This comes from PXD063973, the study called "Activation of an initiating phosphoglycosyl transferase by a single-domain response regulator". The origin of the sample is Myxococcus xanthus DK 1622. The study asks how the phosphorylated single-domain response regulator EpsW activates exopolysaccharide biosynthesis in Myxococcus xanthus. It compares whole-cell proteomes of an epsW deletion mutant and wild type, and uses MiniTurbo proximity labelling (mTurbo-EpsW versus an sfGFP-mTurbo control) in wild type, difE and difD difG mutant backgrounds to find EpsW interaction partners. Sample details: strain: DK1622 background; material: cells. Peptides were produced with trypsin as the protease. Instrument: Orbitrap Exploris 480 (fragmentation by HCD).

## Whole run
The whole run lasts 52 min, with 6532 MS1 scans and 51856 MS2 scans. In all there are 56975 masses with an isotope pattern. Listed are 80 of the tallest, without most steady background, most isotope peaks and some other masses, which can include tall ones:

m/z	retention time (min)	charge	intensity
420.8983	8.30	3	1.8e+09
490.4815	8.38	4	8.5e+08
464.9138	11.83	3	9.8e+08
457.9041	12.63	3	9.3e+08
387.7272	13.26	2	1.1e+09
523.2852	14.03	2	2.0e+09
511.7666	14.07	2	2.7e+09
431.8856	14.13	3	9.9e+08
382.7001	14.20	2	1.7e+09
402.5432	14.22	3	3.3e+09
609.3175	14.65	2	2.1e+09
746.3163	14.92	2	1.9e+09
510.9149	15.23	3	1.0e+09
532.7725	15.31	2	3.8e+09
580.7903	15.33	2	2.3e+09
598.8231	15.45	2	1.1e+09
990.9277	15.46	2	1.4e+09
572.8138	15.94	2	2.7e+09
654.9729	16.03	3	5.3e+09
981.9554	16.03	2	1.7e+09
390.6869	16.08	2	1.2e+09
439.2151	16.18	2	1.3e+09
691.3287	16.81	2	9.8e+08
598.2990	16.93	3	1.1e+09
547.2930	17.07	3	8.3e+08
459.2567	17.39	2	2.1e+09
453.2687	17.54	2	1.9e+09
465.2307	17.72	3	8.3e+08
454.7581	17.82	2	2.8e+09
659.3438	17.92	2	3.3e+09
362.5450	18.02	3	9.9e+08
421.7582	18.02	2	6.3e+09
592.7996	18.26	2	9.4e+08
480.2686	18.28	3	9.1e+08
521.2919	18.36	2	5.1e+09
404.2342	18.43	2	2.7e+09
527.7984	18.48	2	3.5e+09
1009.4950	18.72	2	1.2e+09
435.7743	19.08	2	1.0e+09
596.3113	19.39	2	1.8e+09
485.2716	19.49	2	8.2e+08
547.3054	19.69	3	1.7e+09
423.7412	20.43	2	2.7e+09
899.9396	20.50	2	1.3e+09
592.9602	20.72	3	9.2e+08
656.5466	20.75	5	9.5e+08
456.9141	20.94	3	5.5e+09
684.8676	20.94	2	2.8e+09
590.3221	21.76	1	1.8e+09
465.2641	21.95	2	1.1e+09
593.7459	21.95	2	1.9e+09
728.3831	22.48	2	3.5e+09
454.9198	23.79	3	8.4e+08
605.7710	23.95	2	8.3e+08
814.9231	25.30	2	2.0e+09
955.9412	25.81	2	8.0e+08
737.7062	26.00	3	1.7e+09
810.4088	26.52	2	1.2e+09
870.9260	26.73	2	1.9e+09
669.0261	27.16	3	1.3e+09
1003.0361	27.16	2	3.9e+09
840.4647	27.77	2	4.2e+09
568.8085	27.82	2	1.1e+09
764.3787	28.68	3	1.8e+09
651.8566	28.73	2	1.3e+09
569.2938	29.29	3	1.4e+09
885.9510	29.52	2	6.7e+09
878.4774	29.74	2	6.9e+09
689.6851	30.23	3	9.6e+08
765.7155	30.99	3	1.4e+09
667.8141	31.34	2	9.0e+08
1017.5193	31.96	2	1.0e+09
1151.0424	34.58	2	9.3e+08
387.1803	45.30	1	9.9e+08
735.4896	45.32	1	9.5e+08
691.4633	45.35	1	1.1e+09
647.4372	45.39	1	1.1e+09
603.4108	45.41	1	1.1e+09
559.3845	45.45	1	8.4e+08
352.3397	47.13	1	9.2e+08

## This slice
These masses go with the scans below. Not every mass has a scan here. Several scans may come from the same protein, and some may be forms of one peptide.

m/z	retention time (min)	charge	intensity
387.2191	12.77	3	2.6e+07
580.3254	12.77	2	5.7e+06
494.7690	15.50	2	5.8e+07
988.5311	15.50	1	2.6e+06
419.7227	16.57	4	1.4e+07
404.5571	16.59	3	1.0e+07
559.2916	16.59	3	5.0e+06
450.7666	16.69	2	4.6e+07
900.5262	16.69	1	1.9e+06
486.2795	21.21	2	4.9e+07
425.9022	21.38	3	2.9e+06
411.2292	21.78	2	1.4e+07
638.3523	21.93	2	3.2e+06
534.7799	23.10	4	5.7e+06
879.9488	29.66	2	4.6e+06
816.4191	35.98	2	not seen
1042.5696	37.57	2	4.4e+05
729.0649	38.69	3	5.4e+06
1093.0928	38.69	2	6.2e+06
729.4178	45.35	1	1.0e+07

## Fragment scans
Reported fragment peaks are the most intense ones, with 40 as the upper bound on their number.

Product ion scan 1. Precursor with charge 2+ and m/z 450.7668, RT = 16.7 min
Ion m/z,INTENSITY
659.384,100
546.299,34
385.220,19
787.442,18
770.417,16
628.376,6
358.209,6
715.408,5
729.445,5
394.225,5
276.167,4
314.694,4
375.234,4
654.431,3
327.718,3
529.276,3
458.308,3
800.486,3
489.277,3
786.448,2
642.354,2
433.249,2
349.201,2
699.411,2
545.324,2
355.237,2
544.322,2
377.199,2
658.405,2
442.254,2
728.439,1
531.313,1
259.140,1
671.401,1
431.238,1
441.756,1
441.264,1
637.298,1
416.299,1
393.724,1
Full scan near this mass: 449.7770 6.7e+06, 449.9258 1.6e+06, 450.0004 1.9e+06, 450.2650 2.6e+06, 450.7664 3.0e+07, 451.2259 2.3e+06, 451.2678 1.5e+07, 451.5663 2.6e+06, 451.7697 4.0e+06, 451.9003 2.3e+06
Peak assignments:
276.167	y2
375.234	y3
489.277	y4
546.299	y5
659.384	y6
787.442	y7
394.225	y7 2+
355.237	b3
259.140	y2-NH3
358.209	y3-NH3
529.276	y5-NH3
642.354	y6-NH3
770.417	y7-NH3
385.220	y7-H2O 2+
442.254	prec-NH3 2+
Match: IQLGNVTR
Assignment confidence: near certain, 99%

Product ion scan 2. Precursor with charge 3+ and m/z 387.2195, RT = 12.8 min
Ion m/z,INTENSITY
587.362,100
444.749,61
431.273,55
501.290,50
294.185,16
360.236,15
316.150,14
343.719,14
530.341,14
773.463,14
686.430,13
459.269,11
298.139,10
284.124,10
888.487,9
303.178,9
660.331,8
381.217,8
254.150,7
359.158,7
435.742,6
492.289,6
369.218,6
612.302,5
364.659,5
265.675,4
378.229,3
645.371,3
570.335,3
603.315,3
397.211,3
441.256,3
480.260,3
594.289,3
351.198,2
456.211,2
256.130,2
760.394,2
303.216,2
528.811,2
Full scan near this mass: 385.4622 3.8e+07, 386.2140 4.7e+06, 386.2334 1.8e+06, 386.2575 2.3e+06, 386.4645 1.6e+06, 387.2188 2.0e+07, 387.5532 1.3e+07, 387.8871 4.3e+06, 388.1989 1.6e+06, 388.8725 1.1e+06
Peak assignments:
303.216	y2
360.236	y3
431.273	y4
530.341	y5
265.675	y5 2+
587.362	y6
294.185	y6 2+
686.430	y7
343.719	y7 2+
773.463	y8
888.487	y9
444.749	y9 2+
501.290	y10 2+
570.335	y6-NH3
378.229	y8-H2O 2+
435.742	y9-H2O 2+
492.289	y10-H2O 2+
254.150	b3-H2O
456.211	b5-H2O
612.302	b7-H2O
381.217	prec-H2O 3+
298.139	internal LDS-H2O
316.150	internal LDS
359.158	internal DSVG
Match: GTLDSVGVAGRK
Assignment confidence: near certain, 99%

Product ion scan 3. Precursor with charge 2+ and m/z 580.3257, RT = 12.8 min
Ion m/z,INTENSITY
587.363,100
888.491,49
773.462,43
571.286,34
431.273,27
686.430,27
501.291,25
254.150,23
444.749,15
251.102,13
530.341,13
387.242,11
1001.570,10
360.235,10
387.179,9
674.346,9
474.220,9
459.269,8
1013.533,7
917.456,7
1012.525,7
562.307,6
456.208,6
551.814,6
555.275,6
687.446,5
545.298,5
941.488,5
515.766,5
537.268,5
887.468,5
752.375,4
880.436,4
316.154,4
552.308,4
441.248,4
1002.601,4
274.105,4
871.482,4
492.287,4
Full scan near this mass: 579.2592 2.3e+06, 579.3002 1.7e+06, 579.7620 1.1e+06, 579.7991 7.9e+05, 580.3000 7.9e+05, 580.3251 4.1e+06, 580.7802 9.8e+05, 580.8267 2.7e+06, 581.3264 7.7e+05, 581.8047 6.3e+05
Same neutral mass as scan 2, at another charge and at about the same time. The peaks in common include that scan's y4, y5, y6, y7, y8, y9, y9 2+ and y10 2+.
Peak assignments:
360.235	y3
431.273	y4
530.341	y5
587.363	y6
686.430	y7
773.462	y8
888.491	y9
444.749	y9 2+
1001.570	y10
501.291	y10 2+
551.814	y11 2+
474.220	b5
1013.533	b11
492.287	y10-H2O 2+
254.150	b3-H2O
456.208	b5-H2O
555.275	b6-H2O
Match: GTLDSVGVAGRK
Assignment confidence: near certain, 99%

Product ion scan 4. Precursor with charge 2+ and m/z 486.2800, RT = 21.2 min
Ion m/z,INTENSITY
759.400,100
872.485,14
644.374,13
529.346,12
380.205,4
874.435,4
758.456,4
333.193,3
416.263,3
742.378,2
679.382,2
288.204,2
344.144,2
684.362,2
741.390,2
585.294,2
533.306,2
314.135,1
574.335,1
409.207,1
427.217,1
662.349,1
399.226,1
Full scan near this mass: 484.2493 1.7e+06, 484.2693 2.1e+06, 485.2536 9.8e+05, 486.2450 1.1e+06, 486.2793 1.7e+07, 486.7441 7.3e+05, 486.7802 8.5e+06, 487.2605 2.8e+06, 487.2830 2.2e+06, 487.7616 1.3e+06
Peak assignments:
288.204	y2
416.263	y3
529.346	y4
644.374	y5
759.400	y6
380.205	y6 2+
872.485	y7
684.362	b6
741.390	y6-H2O
742.378	y6-NH3
344.144	internal IDD
Match: VIDDLQLR
Assignment confidence: near certain, 99%

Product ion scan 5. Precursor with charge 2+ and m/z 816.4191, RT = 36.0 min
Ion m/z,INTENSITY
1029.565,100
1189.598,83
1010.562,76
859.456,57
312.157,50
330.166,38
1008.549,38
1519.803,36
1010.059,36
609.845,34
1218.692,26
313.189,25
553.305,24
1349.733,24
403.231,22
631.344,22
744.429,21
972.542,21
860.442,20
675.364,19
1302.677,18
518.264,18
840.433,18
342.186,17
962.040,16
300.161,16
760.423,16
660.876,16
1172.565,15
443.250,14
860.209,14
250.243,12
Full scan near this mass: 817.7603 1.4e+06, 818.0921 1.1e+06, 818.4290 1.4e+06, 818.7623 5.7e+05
Peak assignments:
403.231	y3
518.264	y4
631.344	y5
744.429	y6
859.456	y7
972.542	y8
1029.565	y9
1189.598	y10
1302.677	y11
330.166	b3
443.250	b4
1172.565	y10-NH3
312.157	b3-H2O
Match: ISELC[Carbamidomethyl]GLDLLDIDR
Assignment confidence: near certain, 99%

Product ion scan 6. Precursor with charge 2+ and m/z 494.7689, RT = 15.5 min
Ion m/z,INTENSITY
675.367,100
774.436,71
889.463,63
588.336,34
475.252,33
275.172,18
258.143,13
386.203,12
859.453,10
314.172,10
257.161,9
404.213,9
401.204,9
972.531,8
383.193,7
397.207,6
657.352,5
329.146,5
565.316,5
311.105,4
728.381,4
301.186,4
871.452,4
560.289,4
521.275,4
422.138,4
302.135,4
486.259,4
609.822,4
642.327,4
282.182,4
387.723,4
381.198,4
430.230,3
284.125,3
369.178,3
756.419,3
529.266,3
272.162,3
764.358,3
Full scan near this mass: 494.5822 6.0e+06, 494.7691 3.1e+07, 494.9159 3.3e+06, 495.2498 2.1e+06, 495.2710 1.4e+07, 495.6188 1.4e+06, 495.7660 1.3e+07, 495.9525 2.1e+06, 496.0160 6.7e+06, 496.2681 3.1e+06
Peak assignments:
275.172	y2
404.213	y3
475.252	y4
588.336	y5
675.367	y6
774.436	y7
387.723	y7 2+
889.463	y8
314.172	b3
401.204	b4
257.161	y2-H2O
258.143	y2-NH3
386.203	y3-H2O
657.352	y6-H2O
756.419	y7-H2O
871.452	y8-H2O
383.193	b4-H2O
486.259	prec-NH3 2+
272.162	internal SLA
284.125	internal DVS-H2O
302.135	internal DVS
329.146	internal AEQ
Match: VDVSLAEQK
Assignment confidence: near certain, 99%

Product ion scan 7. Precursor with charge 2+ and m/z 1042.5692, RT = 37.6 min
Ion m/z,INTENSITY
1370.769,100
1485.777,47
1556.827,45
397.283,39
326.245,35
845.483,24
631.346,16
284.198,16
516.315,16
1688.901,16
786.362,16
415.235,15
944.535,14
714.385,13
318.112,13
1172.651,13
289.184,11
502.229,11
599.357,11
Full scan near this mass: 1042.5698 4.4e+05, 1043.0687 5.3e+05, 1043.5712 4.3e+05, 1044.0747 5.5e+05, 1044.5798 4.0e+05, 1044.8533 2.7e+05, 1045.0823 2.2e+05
Peak assignments:
289.184	y3
516.315	y5
631.346	y6
845.483	y8
944.535	y9
1172.651	y11
1370.769	y13
1485.777	y14
1556.827	y15
326.245	b3
397.283	b4
599.357	b6
714.385	b7
284.198	internal VLA
318.112	internal MAD
415.235	internal VLAM
Match: LVLAMADPTDLVTLDQVAAK
Assignment confidence: near certain, 99%

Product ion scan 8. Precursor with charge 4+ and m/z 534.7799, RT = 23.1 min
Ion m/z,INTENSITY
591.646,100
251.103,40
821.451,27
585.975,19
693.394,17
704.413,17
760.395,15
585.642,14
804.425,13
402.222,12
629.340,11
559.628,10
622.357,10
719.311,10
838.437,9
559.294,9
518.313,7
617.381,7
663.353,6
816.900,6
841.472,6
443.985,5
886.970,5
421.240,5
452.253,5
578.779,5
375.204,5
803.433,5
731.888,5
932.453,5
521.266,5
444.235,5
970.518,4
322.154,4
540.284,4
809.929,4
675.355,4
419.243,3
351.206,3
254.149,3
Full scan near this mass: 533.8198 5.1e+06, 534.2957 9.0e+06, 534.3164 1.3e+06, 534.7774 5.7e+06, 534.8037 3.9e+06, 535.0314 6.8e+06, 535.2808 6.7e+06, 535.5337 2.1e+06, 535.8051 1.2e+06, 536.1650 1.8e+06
Peak assignments:
419.243	y3
518.313	y4
617.381	y5
704.413	y6
841.472	y7
421.240	y7 2+
970.518	y8
663.353	y11 2+
731.888	y12 2+
760.395	y13 2+
809.929	y14 2+
540.284	y14 3+
838.437	y15 2+
559.294	y15 3+
886.970	y16 2+
591.646	y16 3+
443.985	y16 4+
629.340	y17 3+
251.103	b2
254.149	internal PGV
444.235	y16 4+ iso1
559.628	y15 3+ iso1
Match: SYIPGVGHNLQEHSVVMIR
Assignment confidence: near certain, 99%

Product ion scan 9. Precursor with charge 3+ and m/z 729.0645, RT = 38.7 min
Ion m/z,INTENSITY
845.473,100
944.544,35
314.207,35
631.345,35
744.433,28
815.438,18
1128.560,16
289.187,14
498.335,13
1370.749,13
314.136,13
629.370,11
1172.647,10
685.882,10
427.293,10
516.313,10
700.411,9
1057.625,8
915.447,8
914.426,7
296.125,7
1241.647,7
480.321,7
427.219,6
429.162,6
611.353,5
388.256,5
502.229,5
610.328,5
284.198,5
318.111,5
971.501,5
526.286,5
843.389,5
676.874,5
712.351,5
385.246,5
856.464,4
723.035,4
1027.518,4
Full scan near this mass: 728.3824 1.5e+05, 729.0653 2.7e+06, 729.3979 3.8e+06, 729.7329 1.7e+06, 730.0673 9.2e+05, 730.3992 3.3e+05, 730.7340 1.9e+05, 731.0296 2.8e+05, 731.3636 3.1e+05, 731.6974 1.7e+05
Against scan 7, the neutral mass is about 101.05 Da heavier. The peaks in common include that scan's y3, y5, y6, y8, y9, y11 and y13. Shifted by that mass: that scan's b3 to 427.293 (b4 here), b4 to 498.335 (b5 here), b6 to 700.411 (b7 here), b7 to 815.438 (b8 here).
Peak assignments:
289.187	y3
388.256	y4
516.313	y5
631.345	y6
744.433	y7
845.473	y8
944.544	y9
1057.625	y10
1172.647	y11
1370.749	y13
685.882	y13 2+
314.207	b3
427.293	b4
498.335	b5
629.370	b6
700.411	b7
815.438	b8
1128.560	b11
1241.647	b12
676.874	y13-H2O 2+
480.321	b5-H2O
611.353	b6-H2O
284.198	internal VLA
296.125	internal DPT-H2O
314.136	internal DPT
318.111	internal MAD
427.219	internal PTDL
429.162	internal DPTD
526.286	internal PTDLV
Match: TLVLAMADPTDLVTLDQVAAK
Assignment confidence: near certain, 99%

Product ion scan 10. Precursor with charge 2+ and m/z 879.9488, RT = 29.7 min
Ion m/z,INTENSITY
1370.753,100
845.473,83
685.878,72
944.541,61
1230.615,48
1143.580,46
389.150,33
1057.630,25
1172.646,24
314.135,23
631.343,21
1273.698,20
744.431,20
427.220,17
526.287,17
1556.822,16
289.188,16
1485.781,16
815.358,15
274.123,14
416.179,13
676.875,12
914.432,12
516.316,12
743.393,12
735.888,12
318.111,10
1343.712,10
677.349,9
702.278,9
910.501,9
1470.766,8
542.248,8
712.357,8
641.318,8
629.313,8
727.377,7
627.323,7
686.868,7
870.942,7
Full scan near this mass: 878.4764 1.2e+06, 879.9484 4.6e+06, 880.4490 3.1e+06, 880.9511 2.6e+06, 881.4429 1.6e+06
Relative to scan 7, the neutral mass is about 325.24 Da lighter. Recurring here: that scan's y5, y6, y8, y9, y11, y13, y14 and y15. Moved by the same mass: scan 7's b6 to 274.123 (b3 here), b7 to 389.150 (b4 here).
Peak assignments:
289.188	y3
516.316	y5
631.343	y6
744.431	y7
845.473	y8
944.541	y9
1057.630	y10
1172.646	y11
1273.698	y12
1370.753	y13
685.878	y13 2+
1485.781	y14
743.393	y14 2+
1556.822	y15
274.123	b3
389.150	b4
702.278	b7
815.358	b8
914.432	b9
676.875	y13-H2O 2+
870.942	prec-H2O 2+
314.135	internal DPT
318.111	internal MAD
427.220	internal PTDL
526.287	internal PTDLV
Match: AMADPTDLVTLDQVAAK
Assignment confidence: near certain, 99%

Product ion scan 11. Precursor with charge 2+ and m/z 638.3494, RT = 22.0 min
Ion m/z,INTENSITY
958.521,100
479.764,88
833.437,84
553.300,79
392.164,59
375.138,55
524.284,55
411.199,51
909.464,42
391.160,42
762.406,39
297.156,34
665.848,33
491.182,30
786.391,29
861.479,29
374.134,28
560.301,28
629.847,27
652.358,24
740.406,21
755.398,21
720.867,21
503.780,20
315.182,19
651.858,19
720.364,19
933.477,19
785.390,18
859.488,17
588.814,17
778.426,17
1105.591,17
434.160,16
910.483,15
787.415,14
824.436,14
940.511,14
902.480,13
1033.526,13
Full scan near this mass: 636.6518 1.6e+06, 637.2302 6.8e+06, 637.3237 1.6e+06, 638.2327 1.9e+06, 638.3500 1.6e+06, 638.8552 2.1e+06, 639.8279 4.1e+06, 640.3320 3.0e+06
Peak assignments: -
Match: no peptide assigned

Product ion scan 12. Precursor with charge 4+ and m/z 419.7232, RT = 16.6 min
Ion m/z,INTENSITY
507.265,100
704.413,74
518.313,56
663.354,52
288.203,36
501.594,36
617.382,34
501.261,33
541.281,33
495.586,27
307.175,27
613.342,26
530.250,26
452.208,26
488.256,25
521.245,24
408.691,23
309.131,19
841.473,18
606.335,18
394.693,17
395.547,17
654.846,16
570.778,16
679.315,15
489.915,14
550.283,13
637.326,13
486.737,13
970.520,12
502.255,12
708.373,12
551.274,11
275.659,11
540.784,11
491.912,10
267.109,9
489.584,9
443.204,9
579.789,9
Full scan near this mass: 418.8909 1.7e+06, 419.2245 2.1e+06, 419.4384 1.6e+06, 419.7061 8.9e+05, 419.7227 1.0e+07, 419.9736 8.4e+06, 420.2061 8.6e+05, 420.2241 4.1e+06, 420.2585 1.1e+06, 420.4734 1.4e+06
Compared with scan 8, the neutral mass is about 460.23 Da lighter. The peaks in common include scan 8's y4, y5, y6, y7, y8 and y11 2+.
Peak assignments:
288.203	y2
518.313	y4
617.382	y5
704.413	y6
841.473	y7
970.520	y8
606.335	y10 2+
663.354	y11 2+
488.256	y12 3+
507.265	y13 3+
486.737	b9 2+
530.250	b10 2+
579.789	b11 2+
501.261	b14 3+
540.784	y9-H2O 2+
541.281	y9-NH3 2+
654.846	y11-NH3 2+
521.245	b10-H2O 2+
570.778	b11-H2O 2+
267.109	internal EH
309.131	internal GHN
501.594	b14 3+ iso1
Match: GVGHNLQEHSVVMIR
Assignment confidence: near certain, 99%

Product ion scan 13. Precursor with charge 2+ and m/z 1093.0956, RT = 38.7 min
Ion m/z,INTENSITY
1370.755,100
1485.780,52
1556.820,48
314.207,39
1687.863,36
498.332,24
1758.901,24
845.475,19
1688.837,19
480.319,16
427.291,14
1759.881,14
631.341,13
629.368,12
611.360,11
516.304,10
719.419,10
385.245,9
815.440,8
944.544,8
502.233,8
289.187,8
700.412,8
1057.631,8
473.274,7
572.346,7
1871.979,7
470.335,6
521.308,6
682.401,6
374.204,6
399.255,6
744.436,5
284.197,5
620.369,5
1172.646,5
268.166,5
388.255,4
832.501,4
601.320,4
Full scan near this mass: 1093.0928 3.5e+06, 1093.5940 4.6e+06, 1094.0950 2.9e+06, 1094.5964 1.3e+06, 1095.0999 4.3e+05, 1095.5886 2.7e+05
The same neutral mass as scan 9, in a different charge state and at about the same time. Recurring here: scan 9's y4, y6, y7, y8, y9, y10, y11 and y13.
Peak assignments:
289.187	y3
388.255	y4
631.341	y6
744.436	y7
845.475	y8
944.544	y9
1057.631	y10
1172.646	y11
1370.755	y13
1485.780	y14
1556.820	y15
1687.863	y16
1758.901	y17
1871.979	y18
314.207	b3
427.291	b4
498.332	b5
629.368	b6
700.412	b7
815.440	b8
480.319	b5-H2O
611.360	b6-H2O
682.401	b7-H2O
470.335	a5
284.197	internal VLA
Match: TLVLAMADPTDLVTLDQVAAK
Assignment confidence: near certain, 99%

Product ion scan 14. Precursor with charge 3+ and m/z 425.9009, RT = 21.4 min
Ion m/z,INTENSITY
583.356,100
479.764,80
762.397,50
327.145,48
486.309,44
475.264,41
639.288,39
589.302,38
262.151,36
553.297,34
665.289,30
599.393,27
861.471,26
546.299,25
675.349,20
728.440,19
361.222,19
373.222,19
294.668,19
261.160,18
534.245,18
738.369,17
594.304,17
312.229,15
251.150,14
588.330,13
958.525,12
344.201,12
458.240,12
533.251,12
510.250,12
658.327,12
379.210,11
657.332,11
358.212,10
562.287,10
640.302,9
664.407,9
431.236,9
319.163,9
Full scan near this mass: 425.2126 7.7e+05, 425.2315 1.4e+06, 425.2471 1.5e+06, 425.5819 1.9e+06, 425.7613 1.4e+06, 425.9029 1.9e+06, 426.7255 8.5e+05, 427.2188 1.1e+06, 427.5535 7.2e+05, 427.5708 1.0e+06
Peak assignments:
319.163	y3
562.287	y5
762.397	y7
861.471	y8
431.236	y8 2+
958.525	y9
479.764	y9 2+
553.297	y10 2+
Match: AVFPVSLKDN[Deamidated]GK
Assignment confidence: very likely, 95%

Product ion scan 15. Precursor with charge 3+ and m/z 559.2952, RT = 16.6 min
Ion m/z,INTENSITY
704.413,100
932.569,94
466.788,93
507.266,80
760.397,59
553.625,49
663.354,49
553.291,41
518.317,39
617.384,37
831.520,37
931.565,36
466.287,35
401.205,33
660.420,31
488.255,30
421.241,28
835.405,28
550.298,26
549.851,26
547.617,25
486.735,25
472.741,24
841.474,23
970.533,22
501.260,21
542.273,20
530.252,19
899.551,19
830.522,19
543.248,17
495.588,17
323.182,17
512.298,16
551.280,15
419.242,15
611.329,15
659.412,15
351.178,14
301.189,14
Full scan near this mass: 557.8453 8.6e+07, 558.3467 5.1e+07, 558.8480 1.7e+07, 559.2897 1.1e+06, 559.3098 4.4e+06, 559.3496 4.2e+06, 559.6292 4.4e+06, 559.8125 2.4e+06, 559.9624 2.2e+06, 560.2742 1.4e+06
Same neutral mass as scan 12, at another charge and at about the same time. Recurring here: that scan's b10 2+, y4, y5, y6, y7, y11 2+, y12 3+ and y13 3+.
Peak assignments:
419.242	y3
518.317	y4
617.384	y5
704.413	y6
841.474	y7
421.241	y7 2+
663.354	y11 2+
488.255	y12 3+
760.397	y13 2+
507.266	y13 3+
351.178	b4
835.405	b8
486.735	b9 2+
530.252	b10 2+
323.182	a4
553.291	prec-H2O 3+
553.625	prec-NH3 3+
Match: GVGHNLQEHSVVMIR
Assignment confidence: near certain, 99%

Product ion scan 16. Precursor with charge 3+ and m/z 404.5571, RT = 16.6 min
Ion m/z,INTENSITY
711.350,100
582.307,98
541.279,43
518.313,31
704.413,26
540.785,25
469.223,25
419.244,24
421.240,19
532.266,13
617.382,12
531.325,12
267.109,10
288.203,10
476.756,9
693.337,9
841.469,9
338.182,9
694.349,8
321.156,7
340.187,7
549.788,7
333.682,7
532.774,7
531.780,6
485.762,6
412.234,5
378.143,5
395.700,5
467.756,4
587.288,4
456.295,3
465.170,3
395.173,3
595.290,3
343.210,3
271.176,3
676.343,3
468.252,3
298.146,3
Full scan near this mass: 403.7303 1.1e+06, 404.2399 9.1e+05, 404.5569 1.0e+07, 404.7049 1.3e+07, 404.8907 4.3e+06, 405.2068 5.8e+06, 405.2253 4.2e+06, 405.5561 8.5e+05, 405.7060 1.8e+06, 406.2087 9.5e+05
Compared with scan 12, this peptide measures about 464.21 Da lighter. The two peak together, so the shorter may have broken off the longer in the ion source. Shared peaks include that scan's y2, y4, y5, y6 and y7. Moved by the same mass, divided by the ion's charge: scan 12's b10 2+ to 298.146 (b5 2+ here).
Peak assignments:
288.203	y2
419.244	y3
518.313	y4
617.382	y5
704.413	y6
841.469	y7
421.240	y7 2+
485.762	y8 2+
549.788	y9 2+
595.290	b5
298.146	b5 2+
694.349	b6
271.176	y2-NH3
412.234	y7-H2O 2+
476.756	y8-H2O 2+
540.785	y9-H2O 2+
541.279	y9-NH3 2+
676.343	b6-H2O
267.109	internal EH
Match: LQEHSVVMIR
Assignment confidence: near certain, 99%

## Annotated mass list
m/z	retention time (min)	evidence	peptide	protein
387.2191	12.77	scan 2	GTLDSVGVAGRK	rpsL
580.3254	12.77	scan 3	GTLDSVGVAGRK	rpsL
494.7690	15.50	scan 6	VDVSLAEQK	General secretory system II protein E, N-terminal domain protein (Q1DDC3)
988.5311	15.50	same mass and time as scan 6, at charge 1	VDVSLAEQK	General secretory system II protein E, N-terminal domain protein (Q1DDC3)
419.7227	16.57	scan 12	GVGHNLQEHSVVMIR	rpsL
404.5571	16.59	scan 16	LQEHSVVMIR	rpsL
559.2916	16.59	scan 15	GVGHNLQEHSVVMIR	rpsL
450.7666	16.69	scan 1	IQLGNVTR	General secretory system II protein E, N-terminal domain protein (Q1DDC3)
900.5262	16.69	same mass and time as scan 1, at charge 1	IQLGNVTR	General secretory system II protein E, N-terminal domain protein (Q1DDC3)
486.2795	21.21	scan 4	VIDDLQLR	General secretory system II protein E, N-terminal domain protein (Q1DDC3)
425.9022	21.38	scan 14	AVFPVSLKDN[Deamidated]GK	General secretory system II protein E, N-terminal domain protein (Q1DDC3)
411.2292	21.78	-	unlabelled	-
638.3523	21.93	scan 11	unlabelled	-
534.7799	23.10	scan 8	SYIPGVGHNLQEHSVVMIR	rpsL
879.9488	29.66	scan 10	AMADPTDLVTLDQVAAK	General secretory system II protein E, N-terminal domain protein (Q1DDC3)
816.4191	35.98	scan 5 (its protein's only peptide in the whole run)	ISELC[Carbamidomethyl]GLDLLDIDR	xerC (rests on one peptide)
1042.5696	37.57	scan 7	LVLAMADPTDLVTLDQVAAK	General secretory system II protein E, N-terminal domain protein (Q1DDC3)
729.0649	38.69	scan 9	TLVLAMADPTDLVTLDQVAAK	General secretory system II protein E, N-terminal domain protein (Q1DDC3)
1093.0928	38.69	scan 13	TLVLAMADPTDLVTLDQVAAK	General secretory system II protein E, N-terminal domain protein (Q1DDC3)
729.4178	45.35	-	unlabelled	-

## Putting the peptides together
- Scans 1, 4, 6, 7, 9, 10, 13 and 14: 7 peptides of General secretory system II protein E, N-terminal domain protein (MXAN_1090, Q1DDC3). These scans cover residues 18-25, 66-73 and 81-122 of its 280 residues.
- Scans 2, 3, 8, 12, 15 and 16: 4 peptides of Small ribosomal subunit protein uS12 (rpsL, Q1D779). These scans cover residues 65-83 and 100-111 of its 123 residues.